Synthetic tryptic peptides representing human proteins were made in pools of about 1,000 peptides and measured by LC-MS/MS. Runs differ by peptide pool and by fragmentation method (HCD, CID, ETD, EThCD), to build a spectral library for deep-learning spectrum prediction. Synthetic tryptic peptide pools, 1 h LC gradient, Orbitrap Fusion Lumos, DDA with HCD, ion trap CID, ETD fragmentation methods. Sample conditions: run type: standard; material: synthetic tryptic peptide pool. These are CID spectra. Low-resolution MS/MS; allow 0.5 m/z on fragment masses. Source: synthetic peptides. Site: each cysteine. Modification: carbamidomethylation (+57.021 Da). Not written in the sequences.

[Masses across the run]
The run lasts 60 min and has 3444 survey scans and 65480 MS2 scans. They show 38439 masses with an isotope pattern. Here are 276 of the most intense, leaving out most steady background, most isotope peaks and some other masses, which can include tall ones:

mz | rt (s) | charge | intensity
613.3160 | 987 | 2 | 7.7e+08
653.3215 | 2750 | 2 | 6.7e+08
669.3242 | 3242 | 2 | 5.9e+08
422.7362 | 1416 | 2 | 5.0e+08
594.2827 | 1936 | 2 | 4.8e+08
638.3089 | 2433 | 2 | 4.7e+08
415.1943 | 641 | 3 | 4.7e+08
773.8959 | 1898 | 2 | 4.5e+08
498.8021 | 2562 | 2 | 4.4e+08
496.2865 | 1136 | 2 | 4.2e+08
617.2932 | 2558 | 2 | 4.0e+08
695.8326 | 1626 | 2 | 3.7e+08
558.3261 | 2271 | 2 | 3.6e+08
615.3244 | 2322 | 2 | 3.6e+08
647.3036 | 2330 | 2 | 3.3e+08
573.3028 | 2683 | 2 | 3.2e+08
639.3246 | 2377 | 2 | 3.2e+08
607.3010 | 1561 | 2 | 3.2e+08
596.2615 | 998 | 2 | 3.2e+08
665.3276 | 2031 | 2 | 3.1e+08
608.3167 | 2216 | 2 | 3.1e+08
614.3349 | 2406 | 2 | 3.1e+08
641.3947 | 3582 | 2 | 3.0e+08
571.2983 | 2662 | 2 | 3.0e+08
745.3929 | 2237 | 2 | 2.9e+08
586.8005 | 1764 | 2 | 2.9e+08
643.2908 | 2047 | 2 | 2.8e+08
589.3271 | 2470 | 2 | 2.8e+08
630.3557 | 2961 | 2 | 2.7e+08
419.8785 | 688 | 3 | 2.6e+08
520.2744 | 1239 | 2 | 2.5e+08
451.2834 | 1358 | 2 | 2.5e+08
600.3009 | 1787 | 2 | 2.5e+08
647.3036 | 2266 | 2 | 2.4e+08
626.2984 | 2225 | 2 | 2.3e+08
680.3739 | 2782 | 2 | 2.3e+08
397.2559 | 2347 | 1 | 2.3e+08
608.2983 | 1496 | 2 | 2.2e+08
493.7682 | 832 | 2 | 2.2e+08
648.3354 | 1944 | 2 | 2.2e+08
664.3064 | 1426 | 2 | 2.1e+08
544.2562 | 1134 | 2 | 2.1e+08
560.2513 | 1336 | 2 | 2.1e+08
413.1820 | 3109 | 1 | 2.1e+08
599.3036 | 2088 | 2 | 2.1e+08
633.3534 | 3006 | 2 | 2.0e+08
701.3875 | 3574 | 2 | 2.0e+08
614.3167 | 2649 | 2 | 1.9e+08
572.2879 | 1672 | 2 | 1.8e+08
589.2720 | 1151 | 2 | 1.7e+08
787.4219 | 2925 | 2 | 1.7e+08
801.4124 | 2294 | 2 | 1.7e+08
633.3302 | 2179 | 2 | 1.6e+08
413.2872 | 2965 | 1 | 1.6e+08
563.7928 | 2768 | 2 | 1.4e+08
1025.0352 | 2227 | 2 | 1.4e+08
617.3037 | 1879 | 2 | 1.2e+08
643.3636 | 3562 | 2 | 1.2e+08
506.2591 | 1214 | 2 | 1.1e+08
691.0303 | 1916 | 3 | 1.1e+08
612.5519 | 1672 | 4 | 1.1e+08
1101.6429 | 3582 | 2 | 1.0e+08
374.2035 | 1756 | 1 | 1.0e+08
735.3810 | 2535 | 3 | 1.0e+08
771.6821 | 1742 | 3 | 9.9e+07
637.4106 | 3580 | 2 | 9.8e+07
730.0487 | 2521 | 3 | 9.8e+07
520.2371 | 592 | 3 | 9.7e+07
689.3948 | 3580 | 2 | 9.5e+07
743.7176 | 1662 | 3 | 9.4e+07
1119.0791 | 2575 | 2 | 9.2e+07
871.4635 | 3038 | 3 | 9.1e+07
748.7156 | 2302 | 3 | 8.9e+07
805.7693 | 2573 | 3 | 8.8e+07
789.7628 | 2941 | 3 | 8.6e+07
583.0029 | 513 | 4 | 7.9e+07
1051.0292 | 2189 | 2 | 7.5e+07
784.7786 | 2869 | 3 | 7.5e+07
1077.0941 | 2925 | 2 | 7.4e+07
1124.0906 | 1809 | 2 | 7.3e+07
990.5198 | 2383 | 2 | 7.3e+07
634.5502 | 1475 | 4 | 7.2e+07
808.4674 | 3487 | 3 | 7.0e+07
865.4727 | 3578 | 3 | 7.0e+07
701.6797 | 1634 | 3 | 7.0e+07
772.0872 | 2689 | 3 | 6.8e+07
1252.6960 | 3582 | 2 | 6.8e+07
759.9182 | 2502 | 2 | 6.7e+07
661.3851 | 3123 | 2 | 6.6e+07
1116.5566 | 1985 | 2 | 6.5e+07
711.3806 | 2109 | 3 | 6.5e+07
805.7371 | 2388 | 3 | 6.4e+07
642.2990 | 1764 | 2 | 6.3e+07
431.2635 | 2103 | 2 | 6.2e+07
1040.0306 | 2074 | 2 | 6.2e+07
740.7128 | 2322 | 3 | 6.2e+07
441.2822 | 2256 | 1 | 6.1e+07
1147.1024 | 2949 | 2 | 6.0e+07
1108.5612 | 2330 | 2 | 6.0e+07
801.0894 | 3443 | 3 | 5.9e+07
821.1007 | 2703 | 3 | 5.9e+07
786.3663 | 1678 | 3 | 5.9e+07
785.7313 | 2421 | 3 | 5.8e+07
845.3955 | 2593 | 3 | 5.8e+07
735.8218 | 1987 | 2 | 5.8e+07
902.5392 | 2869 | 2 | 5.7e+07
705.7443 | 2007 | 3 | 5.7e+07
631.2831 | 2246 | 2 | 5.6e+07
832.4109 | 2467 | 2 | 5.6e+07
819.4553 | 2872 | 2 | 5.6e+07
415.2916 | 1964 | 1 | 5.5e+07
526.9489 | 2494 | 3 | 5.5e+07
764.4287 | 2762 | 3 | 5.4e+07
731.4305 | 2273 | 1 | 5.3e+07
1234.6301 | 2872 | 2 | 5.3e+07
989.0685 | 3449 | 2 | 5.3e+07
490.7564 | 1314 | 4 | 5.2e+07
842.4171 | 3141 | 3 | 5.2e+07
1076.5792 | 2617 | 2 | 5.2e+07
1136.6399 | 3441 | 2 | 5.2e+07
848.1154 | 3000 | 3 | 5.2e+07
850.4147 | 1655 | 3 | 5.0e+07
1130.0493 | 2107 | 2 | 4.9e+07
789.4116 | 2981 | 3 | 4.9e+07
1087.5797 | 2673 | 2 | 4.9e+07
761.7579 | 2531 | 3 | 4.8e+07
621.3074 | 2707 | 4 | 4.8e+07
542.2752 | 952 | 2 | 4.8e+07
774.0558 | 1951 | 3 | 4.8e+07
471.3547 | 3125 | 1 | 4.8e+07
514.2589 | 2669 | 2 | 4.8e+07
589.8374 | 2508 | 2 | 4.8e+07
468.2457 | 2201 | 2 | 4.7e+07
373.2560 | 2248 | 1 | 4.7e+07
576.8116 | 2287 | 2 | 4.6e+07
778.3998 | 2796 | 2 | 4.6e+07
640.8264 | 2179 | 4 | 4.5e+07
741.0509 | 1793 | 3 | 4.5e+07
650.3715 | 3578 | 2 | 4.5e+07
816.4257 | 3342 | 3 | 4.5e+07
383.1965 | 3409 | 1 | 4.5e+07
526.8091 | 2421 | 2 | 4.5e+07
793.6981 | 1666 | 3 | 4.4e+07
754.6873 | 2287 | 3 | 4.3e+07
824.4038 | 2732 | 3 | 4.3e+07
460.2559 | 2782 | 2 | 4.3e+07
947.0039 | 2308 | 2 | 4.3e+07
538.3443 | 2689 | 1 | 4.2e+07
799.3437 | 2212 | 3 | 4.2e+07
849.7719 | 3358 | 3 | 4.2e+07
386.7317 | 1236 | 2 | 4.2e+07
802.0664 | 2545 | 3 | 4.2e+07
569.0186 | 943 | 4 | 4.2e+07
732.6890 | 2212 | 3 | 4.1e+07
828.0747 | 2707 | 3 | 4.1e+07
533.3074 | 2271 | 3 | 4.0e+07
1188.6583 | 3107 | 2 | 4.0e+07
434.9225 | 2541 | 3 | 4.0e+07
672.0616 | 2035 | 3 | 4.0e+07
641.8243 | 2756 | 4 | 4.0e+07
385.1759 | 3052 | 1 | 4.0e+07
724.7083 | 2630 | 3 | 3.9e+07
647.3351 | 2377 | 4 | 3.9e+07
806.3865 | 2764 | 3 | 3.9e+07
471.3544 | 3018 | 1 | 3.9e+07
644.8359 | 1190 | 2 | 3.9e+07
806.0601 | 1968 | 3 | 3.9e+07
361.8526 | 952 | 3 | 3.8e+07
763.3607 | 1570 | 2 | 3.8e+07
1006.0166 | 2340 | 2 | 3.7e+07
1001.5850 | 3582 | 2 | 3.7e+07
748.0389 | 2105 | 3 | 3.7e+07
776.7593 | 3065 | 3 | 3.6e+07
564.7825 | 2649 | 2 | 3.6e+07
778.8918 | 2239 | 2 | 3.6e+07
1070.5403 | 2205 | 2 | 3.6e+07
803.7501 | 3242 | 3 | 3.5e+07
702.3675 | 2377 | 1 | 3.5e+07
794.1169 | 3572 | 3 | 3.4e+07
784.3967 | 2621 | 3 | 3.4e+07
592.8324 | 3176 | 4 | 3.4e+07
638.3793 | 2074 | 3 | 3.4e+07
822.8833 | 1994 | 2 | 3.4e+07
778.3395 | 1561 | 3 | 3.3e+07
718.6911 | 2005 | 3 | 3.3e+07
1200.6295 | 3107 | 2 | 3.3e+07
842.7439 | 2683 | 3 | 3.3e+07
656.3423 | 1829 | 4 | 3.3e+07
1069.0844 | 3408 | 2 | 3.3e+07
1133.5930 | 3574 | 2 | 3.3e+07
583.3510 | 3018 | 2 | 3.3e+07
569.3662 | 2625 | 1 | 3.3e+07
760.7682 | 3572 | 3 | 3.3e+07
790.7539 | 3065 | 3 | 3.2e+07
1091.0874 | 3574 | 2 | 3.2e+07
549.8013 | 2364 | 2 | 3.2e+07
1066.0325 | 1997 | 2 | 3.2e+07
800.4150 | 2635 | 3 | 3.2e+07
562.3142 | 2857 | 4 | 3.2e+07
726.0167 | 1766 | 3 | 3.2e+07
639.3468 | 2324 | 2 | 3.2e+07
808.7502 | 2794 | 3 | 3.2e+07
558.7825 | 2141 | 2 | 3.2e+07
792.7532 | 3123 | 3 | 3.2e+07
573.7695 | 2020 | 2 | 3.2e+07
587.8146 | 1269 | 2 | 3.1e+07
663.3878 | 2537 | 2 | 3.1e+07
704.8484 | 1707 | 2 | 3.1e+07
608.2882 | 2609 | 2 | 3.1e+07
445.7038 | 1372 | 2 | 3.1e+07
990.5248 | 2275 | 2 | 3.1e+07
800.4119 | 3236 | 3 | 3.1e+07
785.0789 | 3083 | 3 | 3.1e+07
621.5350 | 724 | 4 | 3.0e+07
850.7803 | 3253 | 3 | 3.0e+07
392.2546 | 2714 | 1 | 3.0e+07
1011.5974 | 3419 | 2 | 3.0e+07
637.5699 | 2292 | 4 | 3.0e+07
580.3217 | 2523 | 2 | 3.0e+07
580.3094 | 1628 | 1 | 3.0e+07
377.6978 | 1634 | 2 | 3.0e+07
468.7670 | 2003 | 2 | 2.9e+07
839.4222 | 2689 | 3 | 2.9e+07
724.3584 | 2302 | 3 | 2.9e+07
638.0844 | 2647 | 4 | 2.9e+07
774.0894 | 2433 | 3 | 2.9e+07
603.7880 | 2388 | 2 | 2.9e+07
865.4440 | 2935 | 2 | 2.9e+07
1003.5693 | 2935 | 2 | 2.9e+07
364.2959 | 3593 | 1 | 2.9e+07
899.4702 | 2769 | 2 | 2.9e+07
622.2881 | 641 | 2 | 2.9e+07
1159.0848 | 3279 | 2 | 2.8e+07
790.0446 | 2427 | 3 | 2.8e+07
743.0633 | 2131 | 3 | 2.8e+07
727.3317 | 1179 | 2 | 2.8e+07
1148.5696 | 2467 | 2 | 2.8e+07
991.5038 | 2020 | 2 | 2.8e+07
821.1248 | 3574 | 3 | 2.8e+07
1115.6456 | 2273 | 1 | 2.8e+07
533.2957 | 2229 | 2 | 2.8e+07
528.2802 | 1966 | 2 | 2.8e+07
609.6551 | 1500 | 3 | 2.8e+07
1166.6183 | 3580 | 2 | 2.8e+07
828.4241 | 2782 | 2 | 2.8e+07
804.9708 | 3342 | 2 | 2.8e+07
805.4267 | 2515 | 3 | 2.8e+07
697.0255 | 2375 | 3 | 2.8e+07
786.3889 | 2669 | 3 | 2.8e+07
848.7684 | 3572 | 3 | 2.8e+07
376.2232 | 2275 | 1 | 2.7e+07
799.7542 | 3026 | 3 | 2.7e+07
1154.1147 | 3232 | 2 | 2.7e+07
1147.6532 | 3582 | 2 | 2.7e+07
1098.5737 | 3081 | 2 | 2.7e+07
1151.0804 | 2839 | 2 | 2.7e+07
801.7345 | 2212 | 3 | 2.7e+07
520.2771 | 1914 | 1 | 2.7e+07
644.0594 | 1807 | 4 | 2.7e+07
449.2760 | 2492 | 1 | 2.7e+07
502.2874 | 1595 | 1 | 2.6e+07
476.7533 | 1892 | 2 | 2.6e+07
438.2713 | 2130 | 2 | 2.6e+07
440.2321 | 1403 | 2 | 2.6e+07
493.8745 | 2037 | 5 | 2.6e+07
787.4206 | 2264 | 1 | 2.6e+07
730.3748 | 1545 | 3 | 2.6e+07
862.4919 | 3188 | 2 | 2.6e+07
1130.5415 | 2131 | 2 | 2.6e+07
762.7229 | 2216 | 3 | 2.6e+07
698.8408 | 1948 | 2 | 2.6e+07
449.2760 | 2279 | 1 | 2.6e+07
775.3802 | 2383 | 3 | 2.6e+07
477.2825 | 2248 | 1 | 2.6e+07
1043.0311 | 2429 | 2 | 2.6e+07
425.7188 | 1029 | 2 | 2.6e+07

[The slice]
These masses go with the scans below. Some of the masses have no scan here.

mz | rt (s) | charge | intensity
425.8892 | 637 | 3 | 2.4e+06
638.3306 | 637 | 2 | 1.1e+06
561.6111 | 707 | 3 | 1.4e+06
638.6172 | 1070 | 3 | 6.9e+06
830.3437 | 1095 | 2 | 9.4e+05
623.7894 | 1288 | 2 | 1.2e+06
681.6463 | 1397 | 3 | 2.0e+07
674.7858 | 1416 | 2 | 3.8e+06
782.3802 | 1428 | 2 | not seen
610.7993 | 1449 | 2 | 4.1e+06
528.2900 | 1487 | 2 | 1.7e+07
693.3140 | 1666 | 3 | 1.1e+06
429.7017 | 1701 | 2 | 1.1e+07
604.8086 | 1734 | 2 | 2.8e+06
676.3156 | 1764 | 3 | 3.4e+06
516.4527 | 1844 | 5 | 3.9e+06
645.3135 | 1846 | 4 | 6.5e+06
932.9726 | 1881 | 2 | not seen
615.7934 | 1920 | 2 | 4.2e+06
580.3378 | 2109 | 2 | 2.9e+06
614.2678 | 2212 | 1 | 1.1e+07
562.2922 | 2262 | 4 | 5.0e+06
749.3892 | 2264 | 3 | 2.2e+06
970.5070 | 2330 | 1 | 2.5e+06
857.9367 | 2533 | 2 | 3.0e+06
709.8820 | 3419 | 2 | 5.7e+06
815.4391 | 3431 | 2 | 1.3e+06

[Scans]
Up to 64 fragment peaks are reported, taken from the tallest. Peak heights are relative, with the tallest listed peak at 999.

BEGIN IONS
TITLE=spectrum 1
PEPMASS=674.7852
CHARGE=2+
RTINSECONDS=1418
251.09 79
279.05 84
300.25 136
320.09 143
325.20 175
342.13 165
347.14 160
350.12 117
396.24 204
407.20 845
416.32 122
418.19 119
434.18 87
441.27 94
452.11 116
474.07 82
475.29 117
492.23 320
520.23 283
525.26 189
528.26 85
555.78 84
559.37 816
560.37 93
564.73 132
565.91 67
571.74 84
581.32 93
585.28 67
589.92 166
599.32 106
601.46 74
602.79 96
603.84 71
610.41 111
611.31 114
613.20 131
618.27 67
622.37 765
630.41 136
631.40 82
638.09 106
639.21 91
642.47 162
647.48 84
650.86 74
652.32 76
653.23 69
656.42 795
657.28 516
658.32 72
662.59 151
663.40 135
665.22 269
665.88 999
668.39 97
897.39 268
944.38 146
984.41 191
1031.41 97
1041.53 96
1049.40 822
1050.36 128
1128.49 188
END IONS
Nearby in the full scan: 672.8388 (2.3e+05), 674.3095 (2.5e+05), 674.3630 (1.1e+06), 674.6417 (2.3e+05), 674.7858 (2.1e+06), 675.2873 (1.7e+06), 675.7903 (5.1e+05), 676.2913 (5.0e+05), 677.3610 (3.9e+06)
Peak labels:
| m/z | ion |
|---|---|
| 452.11 | y5 |
| 599.32 | y6 +F |
| 1049.40 | y10 |
| 525.26 | y10²⁺ |
| 589.92 | y11²⁺ +E |
| 300.25 | b3 +GLE |
| 897.39 | b8 |
| 984.41 | b9 +S |
| 1041.53 | b10 +G |
| 1128.49 | b11 +S |
| 622.37 | b12²⁺ +D |
| 347.14 | y4-H2O |
| 434.18 | y5-H2O |
| 1031.41 | y10-H2O |
| 665.88 | precursor-H2O²⁺ |
| 1050.36 | y10 isotope |
ID: GLEPEHSFSGSDS
P(correct): 99%

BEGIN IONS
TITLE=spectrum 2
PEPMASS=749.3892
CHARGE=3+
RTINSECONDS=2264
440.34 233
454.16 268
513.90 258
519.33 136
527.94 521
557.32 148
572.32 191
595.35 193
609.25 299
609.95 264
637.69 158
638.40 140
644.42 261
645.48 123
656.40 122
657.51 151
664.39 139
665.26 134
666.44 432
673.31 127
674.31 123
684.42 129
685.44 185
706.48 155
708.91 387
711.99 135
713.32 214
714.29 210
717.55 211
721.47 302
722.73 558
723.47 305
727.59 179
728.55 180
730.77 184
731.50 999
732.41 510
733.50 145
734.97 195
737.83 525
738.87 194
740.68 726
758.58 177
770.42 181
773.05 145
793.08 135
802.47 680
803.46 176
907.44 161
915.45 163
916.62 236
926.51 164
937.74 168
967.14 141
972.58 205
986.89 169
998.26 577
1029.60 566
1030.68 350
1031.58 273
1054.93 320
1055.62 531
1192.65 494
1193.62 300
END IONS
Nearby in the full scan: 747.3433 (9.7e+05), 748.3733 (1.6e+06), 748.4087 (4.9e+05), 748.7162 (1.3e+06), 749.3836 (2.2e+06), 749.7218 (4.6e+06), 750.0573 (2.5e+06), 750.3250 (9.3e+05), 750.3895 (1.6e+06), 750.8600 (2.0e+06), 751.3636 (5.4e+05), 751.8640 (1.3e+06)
Peak labels:
| m/z | ion |
|---|---|
| 557.32 | y5 |
| 644.42 | y6 +S |
| 731.50 | y7 +S |
| 802.47 | y8 +A |
| 915.45 | y9 +L |
| 972.58 | y10 +G |
| 1029.60 | y11 +G |
| 1192.65 | y12 +Y |
| 916.62 | y17²⁺ |
| 998.26 | y18²⁺ +Y |
| 1054.93 | y19²⁺ +N |
| 656.40 | b5 |
| 770.42 | b6 +N |
| 907.44 | b7 +H |
| 454.16 | b7²⁺ |
| 527.94 | b8²⁺ +F |
| 609.25 | b9²⁺ +Y |
| 637.69 | b10²⁺ +G |
| 666.44 | b11²⁺ +G |
| 722.73 | b12²⁺ +L |
| 758.58 | b13²⁺ +A |
| 937.74 | b17²⁺ |
| 986.89 | b18²⁺ +V |
| 645.48 | y6 isotope |
| 732.41 | y7 isotope |
| 803.46 | y8 isotope |
| 1030.68 | y11 isotope |
| 1193.62 | y12 isotope |
ID: HNYLQNHFYGGLASSALVVR
P(correct): 99%

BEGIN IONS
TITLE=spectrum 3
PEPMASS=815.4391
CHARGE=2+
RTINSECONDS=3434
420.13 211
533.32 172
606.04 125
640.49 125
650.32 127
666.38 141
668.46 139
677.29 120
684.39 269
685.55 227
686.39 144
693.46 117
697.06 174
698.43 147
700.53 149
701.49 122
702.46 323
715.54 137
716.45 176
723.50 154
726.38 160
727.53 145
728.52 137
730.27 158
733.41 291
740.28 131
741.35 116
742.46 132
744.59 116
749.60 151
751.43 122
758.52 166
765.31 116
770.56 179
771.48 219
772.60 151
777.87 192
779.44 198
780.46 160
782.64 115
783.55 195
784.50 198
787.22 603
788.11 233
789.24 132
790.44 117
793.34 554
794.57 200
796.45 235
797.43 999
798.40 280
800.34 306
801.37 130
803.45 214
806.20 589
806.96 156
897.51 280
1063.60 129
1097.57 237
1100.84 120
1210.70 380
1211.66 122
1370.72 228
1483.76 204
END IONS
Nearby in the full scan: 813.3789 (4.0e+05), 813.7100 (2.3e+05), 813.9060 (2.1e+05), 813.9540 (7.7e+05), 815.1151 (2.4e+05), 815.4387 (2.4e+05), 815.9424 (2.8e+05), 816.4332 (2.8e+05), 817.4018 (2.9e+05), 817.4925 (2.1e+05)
Peak labels:
| m/z | ion |
|---|---|
| 420.13 | y3 +CLQ |
| 533.32 | y4 +L |
| 733.41 | y6 +SL |
| 1063.60 | y9 +GCI |
| 784.50 | b8 |
| 897.51 | b9 +I |
| 1097.57 | b11 +SL |
| 1210.70 | b12 +L |
| 1370.72 | b13 +C |
| 1483.76 | b14 +L |
| 806.20 | precursor-H2O²⁺ |
| 1211.66 | b12 isotope |
ID: IPTAALGCISLLCLQ
P(correct): 99%

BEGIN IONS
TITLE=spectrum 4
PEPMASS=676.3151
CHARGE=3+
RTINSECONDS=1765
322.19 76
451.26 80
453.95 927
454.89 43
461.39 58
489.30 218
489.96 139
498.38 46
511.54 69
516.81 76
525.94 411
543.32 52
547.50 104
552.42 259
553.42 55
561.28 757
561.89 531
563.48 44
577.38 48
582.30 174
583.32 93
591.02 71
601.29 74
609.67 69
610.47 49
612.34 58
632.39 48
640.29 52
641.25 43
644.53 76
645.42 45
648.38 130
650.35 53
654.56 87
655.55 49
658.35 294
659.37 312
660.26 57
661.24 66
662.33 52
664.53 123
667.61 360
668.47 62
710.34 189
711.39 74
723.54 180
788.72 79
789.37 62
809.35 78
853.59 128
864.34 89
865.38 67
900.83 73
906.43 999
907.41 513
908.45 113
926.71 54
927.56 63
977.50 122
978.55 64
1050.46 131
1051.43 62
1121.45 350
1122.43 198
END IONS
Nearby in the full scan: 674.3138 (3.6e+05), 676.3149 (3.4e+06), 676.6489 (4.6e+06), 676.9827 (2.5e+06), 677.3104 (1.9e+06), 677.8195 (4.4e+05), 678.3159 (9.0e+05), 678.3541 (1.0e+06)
Peak labels:
| m/z | ion |
|---|---|
| 322.19 | y2 +FR |
| 451.26 | y3 +E |
| 582.30 | y4 +M |
| 710.34 | y5 +Q |
| 809.35 | y6 +V |
| 906.43 | y7 +P |
| 453.95 | y7²⁺ |
| 977.50 | y8 +A |
| 489.30 | y8²⁺ |
| 577.38 | b5 |
| 648.38 | b6 +A |
| 864.34 | b8 +SE |
| 461.39 | b9²⁺ +G |
| 1050.46 | b10 +E |
| 525.94 | b10²⁺ |
| 1121.45 | b11 +A |
| 561.28 | b11²⁺ |
| 659.37 | b13²⁺ +PV |
| 723.54 | b14²⁺ +Q |
| 853.59 | b16²⁺ +ME |
| 552.42 | b11-H2O²⁺ |
| 711.39 | y5 isotope |
| 907.41 | y7 isotope |
| 978.55 | y8 isotope |
| 1051.43 | b10 isotope |
| 1122.43 | b11 isotope |
ID: PVHQDASEGEAPVQMEFR
P(correct): 99%

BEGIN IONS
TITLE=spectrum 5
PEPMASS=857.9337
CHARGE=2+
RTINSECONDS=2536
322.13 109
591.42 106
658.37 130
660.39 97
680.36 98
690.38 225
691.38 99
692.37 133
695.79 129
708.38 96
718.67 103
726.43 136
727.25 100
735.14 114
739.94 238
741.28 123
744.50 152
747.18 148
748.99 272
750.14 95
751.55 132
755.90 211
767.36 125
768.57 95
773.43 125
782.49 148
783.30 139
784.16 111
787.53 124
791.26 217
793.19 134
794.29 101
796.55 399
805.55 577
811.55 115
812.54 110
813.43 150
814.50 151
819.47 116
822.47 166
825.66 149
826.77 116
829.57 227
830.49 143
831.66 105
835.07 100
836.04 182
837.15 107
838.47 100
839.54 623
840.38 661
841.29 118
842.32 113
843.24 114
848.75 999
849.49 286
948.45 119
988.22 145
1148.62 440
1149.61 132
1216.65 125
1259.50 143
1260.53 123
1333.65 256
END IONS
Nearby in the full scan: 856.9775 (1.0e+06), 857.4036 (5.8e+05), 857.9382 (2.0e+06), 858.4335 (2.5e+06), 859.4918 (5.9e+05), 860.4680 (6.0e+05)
Peak labels:
| m/z | ion |
|---|---|
| 767.36 | y7 |
| 829.57 | y14²⁺ |
| 591.42 | b5 |
| 690.38 | b6 +V |
| 819.47 | b7 +E |
| 948.45 | b8 +E |
| 1148.62 | b10 +TV |
| 1333.65 | b12 +GQ |
| 805.55 | b14²⁺ +YL |
| 796.55 | b14-H2O²⁺ |
| 848.75 | precursor-H2O²⁺ |
| 691.38 | b6 isotope |
| 1149.61 | b10 isotope |
ID: GRTYIVEETVGQYLS
P(correct): 99%

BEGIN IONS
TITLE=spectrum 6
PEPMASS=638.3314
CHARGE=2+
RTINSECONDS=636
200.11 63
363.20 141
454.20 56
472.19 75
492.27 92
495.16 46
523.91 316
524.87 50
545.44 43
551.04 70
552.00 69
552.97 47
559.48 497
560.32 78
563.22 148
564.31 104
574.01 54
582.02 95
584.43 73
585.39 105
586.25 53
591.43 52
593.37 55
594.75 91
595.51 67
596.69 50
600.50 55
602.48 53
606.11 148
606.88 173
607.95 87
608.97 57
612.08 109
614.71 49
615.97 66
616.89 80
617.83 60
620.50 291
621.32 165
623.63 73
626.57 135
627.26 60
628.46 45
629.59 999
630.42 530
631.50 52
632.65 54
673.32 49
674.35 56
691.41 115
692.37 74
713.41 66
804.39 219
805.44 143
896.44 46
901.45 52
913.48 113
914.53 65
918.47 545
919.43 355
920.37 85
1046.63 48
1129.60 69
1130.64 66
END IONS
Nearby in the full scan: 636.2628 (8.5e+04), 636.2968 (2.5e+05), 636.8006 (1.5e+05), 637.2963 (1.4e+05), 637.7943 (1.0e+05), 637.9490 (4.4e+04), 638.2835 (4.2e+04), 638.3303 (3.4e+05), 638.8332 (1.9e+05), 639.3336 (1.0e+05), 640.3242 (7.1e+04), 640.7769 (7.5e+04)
Peak labels:
| m/z | ion |
|---|---|
| 363.20 | y3 +SEK |
| 492.27 | y4 +E |
| 563.22 | y5 +A |
| 691.41 | y6 +Q |
| 804.39 | y7 +L |
| 918.47 | y8 +N |
| 1046.63 | y9 +K |
| 523.91 | y9²⁺ |
| 559.48 | y10²⁺ +A |
| 594.75 | y11²⁺ +A |
| 472.19 | b5 |
| 585.39 | b6 +L |
| 713.41 | b7 +Q |
| 913.48 | b9 +AE |
| 1129.60 | b11 +SE |
| 673.32 | y6-H2O |
| 674.35 | y6-NH3 |
| 901.45 | y8-NH3 |
| 454.20 | b5-H2O |
| 896.44 | b9-NH3 |
| 629.59 | precursor-H2O²⁺ |
| 586.25 | b6 isotope |
| 805.44 | y7 isotope |
| 914.53 | b9 isotope |
| 919.43 | y8 isotope |
ID: SAAKNLQAESEK
P(correct): 99%

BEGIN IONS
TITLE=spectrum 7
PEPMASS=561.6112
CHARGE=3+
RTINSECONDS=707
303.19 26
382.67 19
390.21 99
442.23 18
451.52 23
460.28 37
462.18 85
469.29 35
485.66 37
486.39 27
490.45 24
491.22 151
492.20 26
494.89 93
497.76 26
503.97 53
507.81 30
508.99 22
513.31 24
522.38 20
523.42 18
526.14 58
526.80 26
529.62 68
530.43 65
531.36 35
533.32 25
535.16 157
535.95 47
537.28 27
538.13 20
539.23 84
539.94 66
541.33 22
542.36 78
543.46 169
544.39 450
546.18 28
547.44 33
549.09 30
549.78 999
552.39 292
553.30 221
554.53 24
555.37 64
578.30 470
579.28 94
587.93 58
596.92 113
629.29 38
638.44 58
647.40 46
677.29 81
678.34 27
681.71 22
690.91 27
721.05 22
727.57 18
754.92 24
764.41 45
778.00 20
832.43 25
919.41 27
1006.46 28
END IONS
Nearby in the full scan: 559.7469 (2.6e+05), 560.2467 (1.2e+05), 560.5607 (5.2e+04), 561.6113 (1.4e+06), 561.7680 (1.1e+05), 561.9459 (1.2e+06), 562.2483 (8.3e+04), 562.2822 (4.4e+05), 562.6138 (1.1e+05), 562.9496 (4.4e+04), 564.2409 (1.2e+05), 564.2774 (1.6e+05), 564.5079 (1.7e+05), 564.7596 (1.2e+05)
Peak labels:
| m/z | ion |
|---|---|
| 303.19 | y2 +QR |
| 390.21 | y3 +S |
| 491.22 | y4 +T |
| 578.30 | y5 +S |
| 677.29 | y6 +V |
| 764.41 | y7 +S |
| 462.18 | y9²⁺ +AS |
| 721.05 | y14²⁺ |
| 832.43 | b8 |
| 919.41 | b9 +S |
| 460.28 | b9²⁺ |
| 1006.46 | b10 +S |
| 596.92 | b12²⁺ +VS |
| 647.40 | b13²⁺ +T |
| 690.91 | b14²⁺ +S |
| 754.92 | b15²⁺ +Q |
| 541.33 | b5-H2O |
| 494.89 | b10-H2O²⁺ |
| 544.39 | b11-H2O²⁺ |
| 492.20 | y4 isotope |
| 579.28 | y5 isotope |
| 678.34 | y6 isotope |
ID: LEKSTSDASSVSTSQR
P(correct): 99%

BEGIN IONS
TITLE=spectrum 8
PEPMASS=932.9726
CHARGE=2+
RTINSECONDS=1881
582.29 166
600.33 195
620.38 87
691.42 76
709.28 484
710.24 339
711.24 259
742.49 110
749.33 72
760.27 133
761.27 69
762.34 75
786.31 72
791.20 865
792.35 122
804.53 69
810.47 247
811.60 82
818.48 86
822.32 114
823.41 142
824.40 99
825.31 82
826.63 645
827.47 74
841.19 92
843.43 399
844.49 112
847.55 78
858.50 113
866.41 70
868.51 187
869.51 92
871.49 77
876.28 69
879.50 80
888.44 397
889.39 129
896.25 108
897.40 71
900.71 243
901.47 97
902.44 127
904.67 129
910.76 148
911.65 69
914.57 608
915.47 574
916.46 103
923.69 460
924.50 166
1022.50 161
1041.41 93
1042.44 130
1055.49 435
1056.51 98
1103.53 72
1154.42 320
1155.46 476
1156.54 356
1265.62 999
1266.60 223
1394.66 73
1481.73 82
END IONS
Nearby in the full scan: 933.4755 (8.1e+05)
Peak labels:
| m/z | ion |
|---|---|
| 843.43 | y9 |
| 1055.49 | y11 +PD |
| 1265.62 | y13 +PL |
| 1394.66 | y14 +E |
| 1481.73 | y15 +S |
| 904.67 | y19²⁺ |
| 600.33 | b7 |
| 810.47 | b9 +PL |
| 1022.50 | b11 +PD |
| 582.29 | b7-H2O |
| 879.50 | a10 |
| 923.69 | precursor-H2O²⁺ |
| 811.60 | b9 isotope |
| 844.49 | y9 isotope |
| 1056.51 | y11 isotope |
| 1266.60 | y13 isotope |
ID: GAALASEPLPDPGTGTASPR
P(correct): 90%

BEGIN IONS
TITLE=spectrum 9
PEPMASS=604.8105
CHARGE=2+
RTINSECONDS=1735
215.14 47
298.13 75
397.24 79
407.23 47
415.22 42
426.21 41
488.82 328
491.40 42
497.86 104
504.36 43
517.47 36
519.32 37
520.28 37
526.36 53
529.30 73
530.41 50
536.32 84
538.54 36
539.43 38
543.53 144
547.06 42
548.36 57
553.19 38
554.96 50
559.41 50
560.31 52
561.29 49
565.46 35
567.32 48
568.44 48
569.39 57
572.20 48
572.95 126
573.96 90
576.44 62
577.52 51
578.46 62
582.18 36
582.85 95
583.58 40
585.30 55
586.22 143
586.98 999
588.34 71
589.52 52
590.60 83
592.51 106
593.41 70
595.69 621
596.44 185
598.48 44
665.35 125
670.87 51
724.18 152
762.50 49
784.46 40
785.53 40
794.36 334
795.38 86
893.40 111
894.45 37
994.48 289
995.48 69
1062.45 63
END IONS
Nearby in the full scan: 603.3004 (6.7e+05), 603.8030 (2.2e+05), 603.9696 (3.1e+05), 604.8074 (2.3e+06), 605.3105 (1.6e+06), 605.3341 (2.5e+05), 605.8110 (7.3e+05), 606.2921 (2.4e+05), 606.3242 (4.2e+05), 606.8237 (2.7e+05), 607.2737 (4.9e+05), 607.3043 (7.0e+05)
Peak labels:
| m/z | ion |
|---|---|
| 407.23 | y3 +LM(ox)K |
| 536.32 | y4 +E |
| 665.35 | y5 +E |
| 794.36 | y6 +E |
| 893.40 | y7 +V |
| 994.48 | y8 +T |
| 497.86 | y8²⁺ |
| 548.36 | y9²⁺ +T |
| 215.14 | b2 +LT |
| 415.22 | b4 +TV |
| 1062.45 | b9 |
| 519.32 | y4-NH3 |
| 488.82 | y8-H2O²⁺ |
| 298.13 | b3-H2O |
| 397.24 | b4-H2O |
| 526.36 | b5-H2O |
| 784.46 | b7-H2O |
| 595.69 | precursor-H2O²⁺ |
| 795.38 | y6 isotope |
| 894.45 | y7 isotope |
| 995.48 | y8 isotope |
ID: LTTVEEELM(ox)K
P(correct): 99%

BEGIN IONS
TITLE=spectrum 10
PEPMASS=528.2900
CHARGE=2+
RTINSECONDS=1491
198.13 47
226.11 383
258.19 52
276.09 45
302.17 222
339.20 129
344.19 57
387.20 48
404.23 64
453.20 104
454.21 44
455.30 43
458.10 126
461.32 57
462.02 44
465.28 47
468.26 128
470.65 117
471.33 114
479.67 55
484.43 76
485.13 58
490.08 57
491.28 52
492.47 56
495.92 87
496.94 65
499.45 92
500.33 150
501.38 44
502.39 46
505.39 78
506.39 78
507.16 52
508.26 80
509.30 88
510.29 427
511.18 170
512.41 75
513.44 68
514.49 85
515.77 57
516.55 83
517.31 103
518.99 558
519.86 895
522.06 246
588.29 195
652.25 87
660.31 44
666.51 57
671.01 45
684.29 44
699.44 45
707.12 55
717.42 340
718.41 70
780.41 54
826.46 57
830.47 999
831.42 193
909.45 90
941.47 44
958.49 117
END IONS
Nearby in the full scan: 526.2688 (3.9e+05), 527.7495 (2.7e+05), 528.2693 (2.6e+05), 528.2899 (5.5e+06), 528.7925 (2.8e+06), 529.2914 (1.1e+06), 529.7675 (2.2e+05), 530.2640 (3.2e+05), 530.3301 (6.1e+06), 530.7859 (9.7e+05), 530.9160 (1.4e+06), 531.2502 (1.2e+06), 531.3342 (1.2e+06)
Peak labels:
| m/z | ion |
|---|---|
| 276.09 | y2 +EK |
| 404.23 | y3 +Q |
| 517.31 | y4 +L |
| 588.29 | y5 +A |
| 717.42 | y6 +E |
| 830.47 | y7 +L |
| 958.49 | y8 +Q |
| 226.11 | b2 +PQ |
| 339.20 | b3 +L |
| 468.26 | b4 +E |
| 652.25 | b6 +AL |
| 780.41 | b7 +Q |
| 909.45 | b8 +E |
| 258.19 | y2-H2O |
| 387.20 | y3-NH3 |
| 500.33 | y4-NH3 |
| 699.44 | y6-H2O |
| 941.47 | y8-NH3 |
| 198.13 | a2 |
| 518.99 | precursor-H2O²⁺ |
| 501.38 | y4-NH3 isotope |
| 718.41 | y6 isotope |
| 831.42 | y7 isotope |
ID: PQLEALQEK
P(correct): 99%

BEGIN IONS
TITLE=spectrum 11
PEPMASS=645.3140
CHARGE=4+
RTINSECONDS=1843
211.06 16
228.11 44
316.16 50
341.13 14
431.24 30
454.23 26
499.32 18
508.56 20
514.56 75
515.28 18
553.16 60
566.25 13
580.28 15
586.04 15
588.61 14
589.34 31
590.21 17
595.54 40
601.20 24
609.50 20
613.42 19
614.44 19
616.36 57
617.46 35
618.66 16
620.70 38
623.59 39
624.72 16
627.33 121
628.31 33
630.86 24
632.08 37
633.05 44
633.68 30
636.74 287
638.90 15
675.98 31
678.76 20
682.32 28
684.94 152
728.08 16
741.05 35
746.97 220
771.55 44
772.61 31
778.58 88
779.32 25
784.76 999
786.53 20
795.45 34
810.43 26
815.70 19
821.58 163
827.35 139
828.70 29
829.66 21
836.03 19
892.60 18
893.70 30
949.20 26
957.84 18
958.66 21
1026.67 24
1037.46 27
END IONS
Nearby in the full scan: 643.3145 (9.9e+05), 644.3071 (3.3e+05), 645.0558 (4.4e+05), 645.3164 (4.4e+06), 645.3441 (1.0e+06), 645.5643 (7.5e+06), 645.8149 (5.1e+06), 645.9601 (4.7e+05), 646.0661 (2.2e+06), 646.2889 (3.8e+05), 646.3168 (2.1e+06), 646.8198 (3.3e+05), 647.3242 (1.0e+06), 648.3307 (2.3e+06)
Peak labels:
| m/z | ion |
|---|---|
| 454.23 | y4 |
| 682.32 | y6 +EV |
| 795.45 | y7 +L |
| 630.86 | y11²⁺ |
| 771.55 | y14²⁺ +SGH |
| 893.70 | y16²⁺ +ED |
| 1026.67 | y18²⁺ +HE |
| 684.94 | y18³⁺ |
| 746.97 | y19³⁺ +W |
| 827.35 | y21³⁺ +QL |
| 228.11 | b2 +VQ |
| 1037.46 | b8 |
| 784.76 | b13²⁺ |
| 627.33 | b16-H2O³⁺ or b16-NH3³⁺ |
| 778.58 | y20-H2O³⁺ or y7-NH3 |
ID: VQLWHEEDSGHLHSQLEVSYGK
P(correct): 99%

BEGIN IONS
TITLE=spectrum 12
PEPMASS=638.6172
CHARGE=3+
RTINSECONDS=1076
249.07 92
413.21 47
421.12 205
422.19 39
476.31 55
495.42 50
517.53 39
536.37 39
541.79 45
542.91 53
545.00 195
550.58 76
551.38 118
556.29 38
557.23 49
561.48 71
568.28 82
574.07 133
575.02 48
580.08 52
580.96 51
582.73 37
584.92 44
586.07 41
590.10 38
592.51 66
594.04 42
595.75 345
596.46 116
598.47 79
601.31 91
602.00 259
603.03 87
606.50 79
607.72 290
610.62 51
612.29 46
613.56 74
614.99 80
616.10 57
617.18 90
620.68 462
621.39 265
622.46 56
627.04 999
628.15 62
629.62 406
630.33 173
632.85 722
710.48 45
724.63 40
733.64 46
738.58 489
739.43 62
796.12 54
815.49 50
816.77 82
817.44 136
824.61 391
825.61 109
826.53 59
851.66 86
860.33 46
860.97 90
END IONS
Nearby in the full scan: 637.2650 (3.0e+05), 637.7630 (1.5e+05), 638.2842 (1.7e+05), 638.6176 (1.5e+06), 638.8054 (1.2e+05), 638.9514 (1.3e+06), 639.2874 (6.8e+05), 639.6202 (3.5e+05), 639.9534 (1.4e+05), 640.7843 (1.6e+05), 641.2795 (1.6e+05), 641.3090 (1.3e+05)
Peak labels:
| m/z | ion |
|---|---|
| 476.31 | y9²⁺ |
| 561.48 | y11²⁺ +GL |
| 738.58 | y14²⁺ +PQE |
| 824.61 | y16²⁺ +GD |
| 595.75 | y17³⁺ +H |
| 249.07 | b2-H2O |
| 421.12 | b4-H2O |
| 816.77 | b15-H2O²⁺ |
| 632.85 | precursor-H2O³⁺ |
| 422.19 | b4-H2O isotope |
ID: EHGDPQEGLHDHLGQSTG
P(correct): 99%

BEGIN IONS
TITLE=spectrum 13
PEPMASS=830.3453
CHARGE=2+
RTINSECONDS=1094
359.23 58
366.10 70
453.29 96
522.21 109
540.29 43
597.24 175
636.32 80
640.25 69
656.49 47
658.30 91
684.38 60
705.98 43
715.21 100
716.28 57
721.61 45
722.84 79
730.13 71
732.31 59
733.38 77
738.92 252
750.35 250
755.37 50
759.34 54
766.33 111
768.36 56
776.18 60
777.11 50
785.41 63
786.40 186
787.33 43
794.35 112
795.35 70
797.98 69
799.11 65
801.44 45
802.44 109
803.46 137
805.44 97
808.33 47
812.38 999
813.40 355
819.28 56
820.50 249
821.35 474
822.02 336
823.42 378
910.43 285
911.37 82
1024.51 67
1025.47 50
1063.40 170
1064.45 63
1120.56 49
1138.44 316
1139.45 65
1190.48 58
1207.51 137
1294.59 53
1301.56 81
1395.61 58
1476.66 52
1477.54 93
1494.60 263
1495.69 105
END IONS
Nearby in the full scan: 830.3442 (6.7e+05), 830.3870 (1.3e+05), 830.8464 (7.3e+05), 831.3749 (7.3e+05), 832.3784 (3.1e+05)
Peak labels:
| m/z | ion |
|---|---|
| 366.10 | y3 +TVM(ox) |
| 453.29 | y4 +S |
| 540.29 | y5 +S |
| 597.24 | y6 +G |
| 823.42 | y8 +PE |
| 910.43 | y9 +S |
| 1024.51 | y10 +N |
| 1138.44 | y11 +N |
| 1301.56 | y12 +Y |
| 359.23 | b3 +TQE |
| 522.21 | b4 +Y |
| 636.32 | b5 +N |
| 750.35 | b6 +N |
| 1063.40 | b9 +SPE |
| 1207.51 | b11 +GS |
| 1294.59 | b12 +S |
| 1395.61 | b13 +T |
| 1494.60 | b14 +V |
| 805.44 | y8-H2O |
| 732.31 | b6-H2O |
| 733.38 | b6-NH3 |
| 819.28 | b7-H2O |
| 1190.48 | b11-NH3 |
| 1476.66 | b14-H2O |
| 1477.54 | b14-NH3 |
| 821.35 | precursor-H2O²⁺ |
| 911.37 | y9 isotope |
| 1025.47 | y10 isotope |
| 1064.45 | b9 isotope |
| 1139.45 | y11 isotope |
| 1495.69 | b14 isotope |
ID: TQEYNNSPEGSSTVM(ox)
P(correct): 99%

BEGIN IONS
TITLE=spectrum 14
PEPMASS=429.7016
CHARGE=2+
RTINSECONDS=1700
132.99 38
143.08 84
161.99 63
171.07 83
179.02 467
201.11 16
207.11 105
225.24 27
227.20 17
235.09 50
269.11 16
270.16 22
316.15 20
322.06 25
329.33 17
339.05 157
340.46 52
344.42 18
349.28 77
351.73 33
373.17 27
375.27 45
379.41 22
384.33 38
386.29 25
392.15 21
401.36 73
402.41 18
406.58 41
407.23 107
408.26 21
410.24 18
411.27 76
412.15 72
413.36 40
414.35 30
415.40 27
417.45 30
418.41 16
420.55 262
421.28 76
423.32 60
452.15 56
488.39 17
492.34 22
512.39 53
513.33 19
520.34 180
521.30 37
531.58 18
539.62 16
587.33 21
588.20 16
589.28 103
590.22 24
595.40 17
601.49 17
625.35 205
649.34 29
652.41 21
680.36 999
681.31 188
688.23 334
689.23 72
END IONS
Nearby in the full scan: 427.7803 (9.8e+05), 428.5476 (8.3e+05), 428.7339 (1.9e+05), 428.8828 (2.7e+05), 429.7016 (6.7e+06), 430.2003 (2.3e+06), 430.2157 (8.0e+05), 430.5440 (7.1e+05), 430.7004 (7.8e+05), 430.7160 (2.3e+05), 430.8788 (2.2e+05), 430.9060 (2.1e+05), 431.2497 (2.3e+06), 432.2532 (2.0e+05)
Peak labels:
| m/z | ion |
|---|---|
| 179.02 | y1 +C |
| 339.05 | y2 +C |
| 452.15 | y3 +L |
| 589.28 | y4 +H |
| 688.23 | y5 +V |
| 171.07 | b2 +GL |
| 270.16 | b3 +V |
| 407.23 | b4 +H |
| 520.34 | b5 +L |
| 680.36 | b6 +C |
| 143.08 | a2 |
| 492.34 | a5 |
| 420.55 | precursor-H2O²⁺ |
| 408.26 | b4 isotope |
| 521.30 | b5 isotope |
| 590.22 | y4 isotope |
| 681.31 | b6 isotope |
| 689.23 | y5 isotope |
ID: GLVHLCC
P(correct): 99%

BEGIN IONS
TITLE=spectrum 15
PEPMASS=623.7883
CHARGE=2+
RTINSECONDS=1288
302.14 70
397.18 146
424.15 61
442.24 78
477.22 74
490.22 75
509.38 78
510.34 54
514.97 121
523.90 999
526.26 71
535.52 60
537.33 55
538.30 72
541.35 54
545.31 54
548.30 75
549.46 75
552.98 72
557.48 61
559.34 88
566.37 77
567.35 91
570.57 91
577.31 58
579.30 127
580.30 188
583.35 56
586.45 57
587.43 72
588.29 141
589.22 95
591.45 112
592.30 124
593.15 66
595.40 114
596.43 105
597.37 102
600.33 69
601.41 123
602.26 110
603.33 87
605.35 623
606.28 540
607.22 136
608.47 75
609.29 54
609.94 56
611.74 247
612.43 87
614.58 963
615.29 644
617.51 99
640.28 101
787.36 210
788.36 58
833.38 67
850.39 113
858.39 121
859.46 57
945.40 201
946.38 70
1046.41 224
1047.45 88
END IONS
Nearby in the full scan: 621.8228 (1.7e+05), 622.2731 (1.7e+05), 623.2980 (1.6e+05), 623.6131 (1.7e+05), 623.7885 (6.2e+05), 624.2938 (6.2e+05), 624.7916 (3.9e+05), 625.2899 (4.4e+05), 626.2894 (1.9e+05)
Peak labels:
| m/z | ion |
|---|---|
| 397.18 | y3 +LQH |
| 526.26 | y4 +E |
| 640.28 | y5 +N |
| 787.36 | y6 +M(ox) |
| 858.39 | y7 +A |
| 945.40 | y8 +S |
| 1046.41 | y9 +T |
| 523.90 | y9²⁺ |
| 580.30 | y10²⁺ +I |
| 302.14 | b3 +SIT |
| 850.39 | b8 |
| 442.24 | b5-H2O |
| 833.38 | b8-NH3 |
| 579.30 | a6 |
| 614.58 | precursor-H2O²⁺ |
| 788.36 | y6 isotope |
| 859.46 | y7 isotope |
| 1047.45 | y9 isotope |
ID: SITSAM(ox)NELQH
P(correct): 99%

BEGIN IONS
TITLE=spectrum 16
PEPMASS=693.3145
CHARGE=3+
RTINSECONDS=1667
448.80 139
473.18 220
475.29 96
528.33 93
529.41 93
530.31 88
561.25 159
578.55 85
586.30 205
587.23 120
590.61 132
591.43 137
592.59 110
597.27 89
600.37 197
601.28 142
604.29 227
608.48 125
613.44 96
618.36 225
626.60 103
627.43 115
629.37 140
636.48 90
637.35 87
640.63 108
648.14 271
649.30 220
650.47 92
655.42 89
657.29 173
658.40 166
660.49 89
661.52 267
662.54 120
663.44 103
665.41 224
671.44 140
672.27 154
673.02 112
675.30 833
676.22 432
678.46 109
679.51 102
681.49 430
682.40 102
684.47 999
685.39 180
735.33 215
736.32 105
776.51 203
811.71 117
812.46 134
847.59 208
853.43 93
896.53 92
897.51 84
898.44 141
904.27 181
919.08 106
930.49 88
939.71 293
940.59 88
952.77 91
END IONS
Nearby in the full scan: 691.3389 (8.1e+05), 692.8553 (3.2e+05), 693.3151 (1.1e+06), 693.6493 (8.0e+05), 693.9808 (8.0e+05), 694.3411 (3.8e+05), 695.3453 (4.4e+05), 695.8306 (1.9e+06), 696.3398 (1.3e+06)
Peak labels:
| m/z | ion |
|---|---|
| 561.25 | y5 |
| 648.14 | y6 +S |
| 735.33 | y7 +S |
| 898.44 | y8 +Y |
| 776.51 | y14²⁺ |
| 847.59 | y16²⁺ +AA |
| 939.71 | y18²⁺ +AL |
| 475.29 | b10²⁺ |
| 672.27 | b13²⁺ +ACY |
| 736.32 | y7 isotope |
ID: EAALAAGLHDACYSSDEAAR
P(correct): 99%

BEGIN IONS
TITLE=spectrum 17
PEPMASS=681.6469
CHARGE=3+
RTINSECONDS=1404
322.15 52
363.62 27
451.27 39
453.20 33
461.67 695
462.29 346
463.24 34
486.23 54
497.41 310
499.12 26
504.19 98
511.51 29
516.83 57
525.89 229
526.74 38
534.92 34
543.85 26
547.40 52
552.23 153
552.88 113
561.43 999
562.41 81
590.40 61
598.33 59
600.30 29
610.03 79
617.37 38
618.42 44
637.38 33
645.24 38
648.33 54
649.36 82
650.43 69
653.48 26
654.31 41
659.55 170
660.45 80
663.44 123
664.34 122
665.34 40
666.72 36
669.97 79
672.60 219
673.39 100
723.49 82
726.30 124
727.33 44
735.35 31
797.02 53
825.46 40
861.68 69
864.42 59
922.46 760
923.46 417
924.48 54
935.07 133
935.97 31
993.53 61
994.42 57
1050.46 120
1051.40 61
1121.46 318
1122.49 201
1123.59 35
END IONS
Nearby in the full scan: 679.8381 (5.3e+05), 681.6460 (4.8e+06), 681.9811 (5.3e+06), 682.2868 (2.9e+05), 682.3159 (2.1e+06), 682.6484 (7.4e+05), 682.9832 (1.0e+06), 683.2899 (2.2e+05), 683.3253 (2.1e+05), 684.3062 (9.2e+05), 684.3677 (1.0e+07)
Compared with scan 4, this peptide measures about 16.00 Da heavier. The peaks in common include that scan's b10, b10²⁺, b11, b11²⁺, b13²⁺, b14²⁺, y2 and y3. Moved by the same mass: that scan's y4 to 598.33, y5 to 726.30, y6 to 825.46, y7 to 922.46, y8 to 993.53.
Peak labels:
| m/z | ion |
|---|---|
| 322.15 | y2 +FR |
| 451.27 | y3 +E |
| 598.33 | y4 +M(ox) |
| 726.30 | y5 +Q |
| 363.62 | y5²⁺ |
| 825.46 | y6 +V |
| 922.46 | y7 +P |
| 993.53 | y8 +A |
| 497.41 | y8²⁺ |
| 590.40 | y10²⁺ +GE |
| 649.36 | y17³⁺ |
| 462.29 | b4 |
| 648.33 | b6 +DA |
| 735.35 | b7 +S |
| 864.42 | b8 +E |
| 1050.46 | b10 +GE |
| 525.89 | b10²⁺ |
| 1121.46 | b11 +A |
| 561.43 | b11²⁺ |
| 659.55 | b13²⁺ +PV |
| 723.49 | b14²⁺ +Q |
| 797.02 | b15²⁺ +M(ox) |
| 935.07 | b17²⁺ +EF |
| 552.23 | b11-H2O²⁺ |
| 461.67 | b9²⁺ or y7²⁺ |
| 463.24 | b4 isotope |
| 727.33 | y5 isotope |
| 923.46 | y7 isotope |
| 1051.40 | b10 isotope |
ID: PVHQDASEGEAPVQM(ox)EFR
P(correct): 99%

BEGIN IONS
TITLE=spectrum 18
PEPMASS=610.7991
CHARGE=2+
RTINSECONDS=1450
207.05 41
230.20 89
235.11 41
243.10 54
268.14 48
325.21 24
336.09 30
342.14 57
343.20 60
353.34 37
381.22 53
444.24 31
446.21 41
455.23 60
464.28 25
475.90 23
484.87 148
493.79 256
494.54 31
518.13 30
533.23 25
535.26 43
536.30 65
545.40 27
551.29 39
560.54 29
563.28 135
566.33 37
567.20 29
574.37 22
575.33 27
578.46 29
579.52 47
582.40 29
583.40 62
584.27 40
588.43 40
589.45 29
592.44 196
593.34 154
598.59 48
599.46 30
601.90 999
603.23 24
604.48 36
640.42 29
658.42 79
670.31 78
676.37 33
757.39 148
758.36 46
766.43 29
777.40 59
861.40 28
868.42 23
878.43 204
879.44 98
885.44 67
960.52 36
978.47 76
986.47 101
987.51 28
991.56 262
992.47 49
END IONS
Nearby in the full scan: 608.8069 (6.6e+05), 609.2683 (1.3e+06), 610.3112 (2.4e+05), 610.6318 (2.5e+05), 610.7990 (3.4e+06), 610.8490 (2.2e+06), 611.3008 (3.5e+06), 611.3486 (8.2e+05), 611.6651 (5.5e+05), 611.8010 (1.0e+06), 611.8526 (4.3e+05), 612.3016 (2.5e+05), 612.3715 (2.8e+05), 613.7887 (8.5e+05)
Peak labels:
| m/z | ion |
|---|---|
| 243.10 | y2 +SH |
| 342.14 | y3 +V |
| 455.23 | y4 +L |
| 583.40 | y5 +Q |
| 670.31 | y6 +S |
| 757.39 | y7 +S |
| 885.44 | y8 +Q |
| 986.47 | y9 +T |
| 493.79 | y9²⁺ |
| 235.11 | b2 +SF |
| 336.09 | b3 +T |
| 464.28 | b4 +Q |
| 551.29 | b5 +S |
| 766.43 | b7 +SQ |
| 879.44 | b8 +L |
| 978.47 | b9 +V |
| 566.33 | y5-NH3 |
| 868.42 | y8-NH3 |
| 484.87 | y9-H2O²⁺ |
| 446.21 | b4-H2O |
| 533.23 | b5-H2O |
| 861.40 | b8-H2O |
| 960.52 | b9-H2O |
| 207.05 | a2 |
| 601.90 | precursor-H2O²⁺ |
| 758.36 | y7 isotope |
| 987.51 | y9 isotope |
ID: SFTQSSQLVSH
P(correct): 99%

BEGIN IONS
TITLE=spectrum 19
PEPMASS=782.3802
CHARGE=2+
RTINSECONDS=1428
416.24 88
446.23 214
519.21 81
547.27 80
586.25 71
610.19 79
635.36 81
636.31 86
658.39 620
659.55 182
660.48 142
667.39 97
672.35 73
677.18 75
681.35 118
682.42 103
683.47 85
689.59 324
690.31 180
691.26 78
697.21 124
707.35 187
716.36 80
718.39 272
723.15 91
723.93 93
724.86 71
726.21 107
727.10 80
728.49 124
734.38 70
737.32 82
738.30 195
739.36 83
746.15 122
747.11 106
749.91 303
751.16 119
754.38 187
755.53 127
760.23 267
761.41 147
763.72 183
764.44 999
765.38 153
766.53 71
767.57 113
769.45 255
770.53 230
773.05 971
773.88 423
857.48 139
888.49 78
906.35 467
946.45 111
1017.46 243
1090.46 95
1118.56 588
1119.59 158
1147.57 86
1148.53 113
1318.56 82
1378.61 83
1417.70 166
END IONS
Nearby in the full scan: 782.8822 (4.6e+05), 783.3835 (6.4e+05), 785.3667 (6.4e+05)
Peak labels:
| m/z | ion |
|---|---|
| 658.39 | y6 |
| 857.48 | y8 +AQ |
| 1017.46 | y9 +C |
| 1118.56 | y10 +T |
| 718.39 | y13²⁺ +M(ox)AV |
| 446.23 | b5 |
| 547.27 | b6 +T |
| 707.35 | b7 +C |
| 906.35 | b9 +AQ |
| 1318.56 | b13 |
| 1417.70 | b14 +V |
| 769.45 | y7-NH3 |
| 760.23 | b8-H2O |
| 888.49 | b9-H2O |
| 519.21 | a6 |
| 773.05 | precursor-H2O²⁺ |
| 659.55 | y6 isotope |
| 761.41 | b8-H2O isotope |
| 1119.59 | y10 isotope |
ID: GAM(ox)AVTCAQPTDVVK
P(correct): 99%

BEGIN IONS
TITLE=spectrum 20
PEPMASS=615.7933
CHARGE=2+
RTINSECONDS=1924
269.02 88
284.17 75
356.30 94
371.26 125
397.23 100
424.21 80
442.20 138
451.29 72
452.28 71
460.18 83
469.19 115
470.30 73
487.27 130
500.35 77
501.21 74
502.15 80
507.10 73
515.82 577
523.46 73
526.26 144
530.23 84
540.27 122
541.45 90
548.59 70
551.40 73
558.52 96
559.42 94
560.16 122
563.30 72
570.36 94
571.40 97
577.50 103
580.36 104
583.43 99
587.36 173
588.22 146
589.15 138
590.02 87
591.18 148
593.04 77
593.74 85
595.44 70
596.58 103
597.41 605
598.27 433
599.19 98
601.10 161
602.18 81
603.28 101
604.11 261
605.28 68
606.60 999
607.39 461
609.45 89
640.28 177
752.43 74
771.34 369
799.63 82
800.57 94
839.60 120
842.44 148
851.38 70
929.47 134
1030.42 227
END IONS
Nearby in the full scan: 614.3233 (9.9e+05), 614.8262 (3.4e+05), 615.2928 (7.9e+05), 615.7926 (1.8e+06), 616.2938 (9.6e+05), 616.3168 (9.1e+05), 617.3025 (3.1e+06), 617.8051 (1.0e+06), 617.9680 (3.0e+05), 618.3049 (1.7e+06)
Relative to scan 15, this peptide measures about 15.99 Da lighter. Shared peaks include that scan's y3, y4 and y5. Shifted by that mass, divided by the ion's charge: scan 15's y6 to 771.34, y7 to 842.44, y9 to 1030.42, y9²⁺ to 515.82.
Peak labels:
| m/z | ion |
|---|---|
| 397.23 | y3 +LQH |
| 526.26 | y4 +E |
| 640.28 | y5 +N |
| 771.34 | y6 +M |
| 842.44 | y7 +A |
| 1030.42 | y9 +TS |
| 515.82 | y9²⁺ |
| 460.18 | b5 |
| 591.18 | b6 +M |
| 371.26 | b4-H2O |
| 442.20 | b5-H2O |
| 929.47 | y8 or b9-H2O |
| 606.60 | precursor-H2O²⁺ |
ID: SITSAMNELQH
P(correct): 99%

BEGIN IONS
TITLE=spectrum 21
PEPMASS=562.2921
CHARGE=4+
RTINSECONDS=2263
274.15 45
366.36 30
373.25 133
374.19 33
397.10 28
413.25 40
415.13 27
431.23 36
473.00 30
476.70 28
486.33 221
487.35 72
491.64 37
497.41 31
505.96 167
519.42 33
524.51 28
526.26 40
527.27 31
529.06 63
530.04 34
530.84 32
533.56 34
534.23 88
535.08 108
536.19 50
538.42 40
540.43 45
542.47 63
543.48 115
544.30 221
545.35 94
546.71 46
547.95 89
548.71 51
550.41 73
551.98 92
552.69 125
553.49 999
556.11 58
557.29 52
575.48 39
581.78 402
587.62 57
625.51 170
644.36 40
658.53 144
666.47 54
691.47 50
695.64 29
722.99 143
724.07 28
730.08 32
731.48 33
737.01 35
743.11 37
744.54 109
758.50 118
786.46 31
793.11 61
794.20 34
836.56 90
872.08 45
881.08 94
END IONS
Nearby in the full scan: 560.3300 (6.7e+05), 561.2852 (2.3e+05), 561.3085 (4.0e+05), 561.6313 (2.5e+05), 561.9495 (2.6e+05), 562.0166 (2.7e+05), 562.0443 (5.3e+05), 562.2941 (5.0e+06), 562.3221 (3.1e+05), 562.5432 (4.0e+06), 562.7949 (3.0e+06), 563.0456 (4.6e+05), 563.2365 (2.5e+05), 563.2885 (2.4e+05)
The same neutral mass as scan 2, in a different charge state and at about the same time. Shared peaks include scan 2's b12²⁺, b13²⁺, y6 and y7.
Peak labels:
| m/z | ion |
|---|---|
| 274.15 | y2 +VR |
| 373.25 | y3 +V |
| 486.33 | y4 +L |
| 644.36 | y6 +SA |
| 731.48 | y7 +S |
| 415.13 | b3 +HNY |
| 722.99 | b12²⁺ |
| 758.50 | b13²⁺ +A |
| 535.08 | b14³⁺ +S |
| 881.08 | b16²⁺ +SA |
| 625.51 | b17³⁺ +L |
| 658.53 | b18³⁺ +V |
| 836.56 | b15-H2O²⁺ |
| 581.78 | b16-H2O³⁺ |
| 374.19 | y3 isotope |
| 487.35 | y4 isotope |
ID: HNYLQNHFYGGLASSALVVR
P(correct): 99%

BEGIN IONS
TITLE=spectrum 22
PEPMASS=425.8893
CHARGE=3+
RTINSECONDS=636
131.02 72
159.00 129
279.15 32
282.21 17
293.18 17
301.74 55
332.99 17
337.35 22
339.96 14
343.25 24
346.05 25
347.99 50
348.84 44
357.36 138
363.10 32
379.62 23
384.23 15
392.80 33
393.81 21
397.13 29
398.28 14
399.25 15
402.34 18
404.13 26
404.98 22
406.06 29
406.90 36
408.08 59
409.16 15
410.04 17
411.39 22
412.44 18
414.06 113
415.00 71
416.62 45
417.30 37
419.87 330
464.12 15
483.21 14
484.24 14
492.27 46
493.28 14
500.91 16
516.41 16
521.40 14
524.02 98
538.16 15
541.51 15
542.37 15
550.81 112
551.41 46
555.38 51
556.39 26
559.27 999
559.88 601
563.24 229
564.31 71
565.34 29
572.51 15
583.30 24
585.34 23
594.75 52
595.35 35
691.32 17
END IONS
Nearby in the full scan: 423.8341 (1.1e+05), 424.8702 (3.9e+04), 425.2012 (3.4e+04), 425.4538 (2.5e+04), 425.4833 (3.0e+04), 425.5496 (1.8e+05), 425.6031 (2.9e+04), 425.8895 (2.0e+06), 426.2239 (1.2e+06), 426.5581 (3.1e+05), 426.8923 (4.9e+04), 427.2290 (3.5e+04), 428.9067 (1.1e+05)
The same neutral mass as scan 6, at another charge and at about the same time. Recurring here: that scan's b6, y3, y4, y5, y9²⁺, y10²⁺ and y11²⁺.
Peak labels:
| m/z | ion |
|---|---|
| 363.10 | y3 +SEK |
| 492.27 | y4 +E |
| 563.24 | y5 +A |
| 524.02 | y9²⁺ |
| 559.27 | y10²⁺ +A |
| 594.75 | y11²⁺ +A |
| 159.00 | b2 +SA |
| 585.34 | b6 |
| 357.36 | b7²⁺ +Q |
| 392.80 | b8²⁺ +A |
| 131.02 | a2 |
| 419.87 | precursor-H2O³⁺ |
| 493.28 | y4 isotope |
| 564.31 | y5 isotope |
ID: SAAKNLQAESEK
P(correct): 99%

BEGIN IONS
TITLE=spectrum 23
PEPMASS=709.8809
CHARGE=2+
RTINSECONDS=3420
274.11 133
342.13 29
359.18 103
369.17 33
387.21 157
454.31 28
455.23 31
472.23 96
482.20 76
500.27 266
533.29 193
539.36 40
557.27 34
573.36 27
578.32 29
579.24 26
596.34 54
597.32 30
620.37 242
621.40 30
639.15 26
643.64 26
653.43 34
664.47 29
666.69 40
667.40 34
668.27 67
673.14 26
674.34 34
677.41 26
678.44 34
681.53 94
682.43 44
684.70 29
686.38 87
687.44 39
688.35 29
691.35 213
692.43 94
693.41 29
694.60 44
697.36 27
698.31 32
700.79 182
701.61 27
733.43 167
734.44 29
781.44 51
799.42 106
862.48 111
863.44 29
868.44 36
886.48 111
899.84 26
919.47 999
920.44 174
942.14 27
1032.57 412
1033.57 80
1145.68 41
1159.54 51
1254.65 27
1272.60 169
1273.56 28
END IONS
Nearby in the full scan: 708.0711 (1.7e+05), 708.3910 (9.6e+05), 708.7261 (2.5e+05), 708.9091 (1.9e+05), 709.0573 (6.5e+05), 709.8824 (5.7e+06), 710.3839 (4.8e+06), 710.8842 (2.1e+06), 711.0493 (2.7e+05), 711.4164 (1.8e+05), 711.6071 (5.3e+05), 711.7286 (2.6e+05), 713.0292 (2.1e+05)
Peak labels:
| m/z | ion |
|---|---|
| 533.29 | y4 |
| 620.37 | y5 +S |
| 733.43 | y6 +L |
| 862.48 | y7 +E |
| 919.47 | y8 +G |
| 1032.57 | y9 +I |
| 1145.68 | y10 +I |
| 573.36 | y10²⁺ |
| 274.11 | b3 +TGD |
| 387.21 | b4 +I |
| 500.27 | b5 +I |
| 557.27 | b6 +G |
| 686.38 | b7 +E |
| 799.42 | b8 +L |
| 886.48 | b9 +S |
| 1159.54 | b11 +CL |
| 1272.60 | b12 +L |
| 369.17 | b4-H2O |
| 482.20 | b5-H2O |
| 539.36 | b6-H2O |
| 668.27 | b7-H2O |
| 781.44 | b8-H2O |
| 868.44 | b9-H2O |
| 1254.65 | b12-H2O |
| 359.18 | a4 |
| 472.23 | a5 |
| 700.79 | precursor-H2O²⁺ |
| 621.40 | y5 isotope |
| 687.44 | b7 isotope |
| 734.44 | y6 isotope |
| 863.44 | y7 isotope |
| 920.44 | y8 isotope |
| 1033.57 | y9 isotope |
| 1273.56 | b12 isotope |
ID: TGDIIGELSCLLK
P(correct): 99%

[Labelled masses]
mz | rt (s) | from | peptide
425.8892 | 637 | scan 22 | SAAKNLQAESEK
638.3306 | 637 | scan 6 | SAAKNLQAESEK
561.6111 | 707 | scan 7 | LEKSTSDASSVSTSQR
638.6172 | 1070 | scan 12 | EHGDPQEGLHDHLGQSTG
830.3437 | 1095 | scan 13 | TQEYNNSPEGSSTVM(ox)
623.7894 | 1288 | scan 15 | SITSAM(ox)NELQH
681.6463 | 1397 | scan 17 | PVHQDASEGEAPVQM(ox)EFR
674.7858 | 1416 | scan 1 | GLEPEHSFSGSDS
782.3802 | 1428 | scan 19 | GAM(ox)AVTCAQPTDVVK
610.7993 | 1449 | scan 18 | SFTQSSQLVSH
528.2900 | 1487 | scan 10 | PQLEALQEK
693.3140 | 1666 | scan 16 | EAALAAGLHDACYSSDEAAR
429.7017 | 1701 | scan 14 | GLVHLCC
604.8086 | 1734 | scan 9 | LTTVEEELM(ox)K
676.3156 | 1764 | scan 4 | PVHQDASEGEAPVQMEFR
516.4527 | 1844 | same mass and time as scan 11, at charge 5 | VQLWHEEDSGHLHSQLEVSYGK
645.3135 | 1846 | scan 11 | VQLWHEEDSGHLHSQLEVSYGK
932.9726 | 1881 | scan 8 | GAALASEPLPDPGTGTASPR
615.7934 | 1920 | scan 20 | SITSAMNELQH
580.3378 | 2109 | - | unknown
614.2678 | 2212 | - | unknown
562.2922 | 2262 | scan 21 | HNYLQNHFYGGLASSALVVR
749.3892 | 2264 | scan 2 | HNYLQNHFYGGLASSALVVR
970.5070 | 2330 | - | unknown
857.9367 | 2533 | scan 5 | GRTYIVEETVGQYLS
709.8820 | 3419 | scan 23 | TGDIIGELSCLLK
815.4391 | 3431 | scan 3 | IPTAALGCISLLCLQ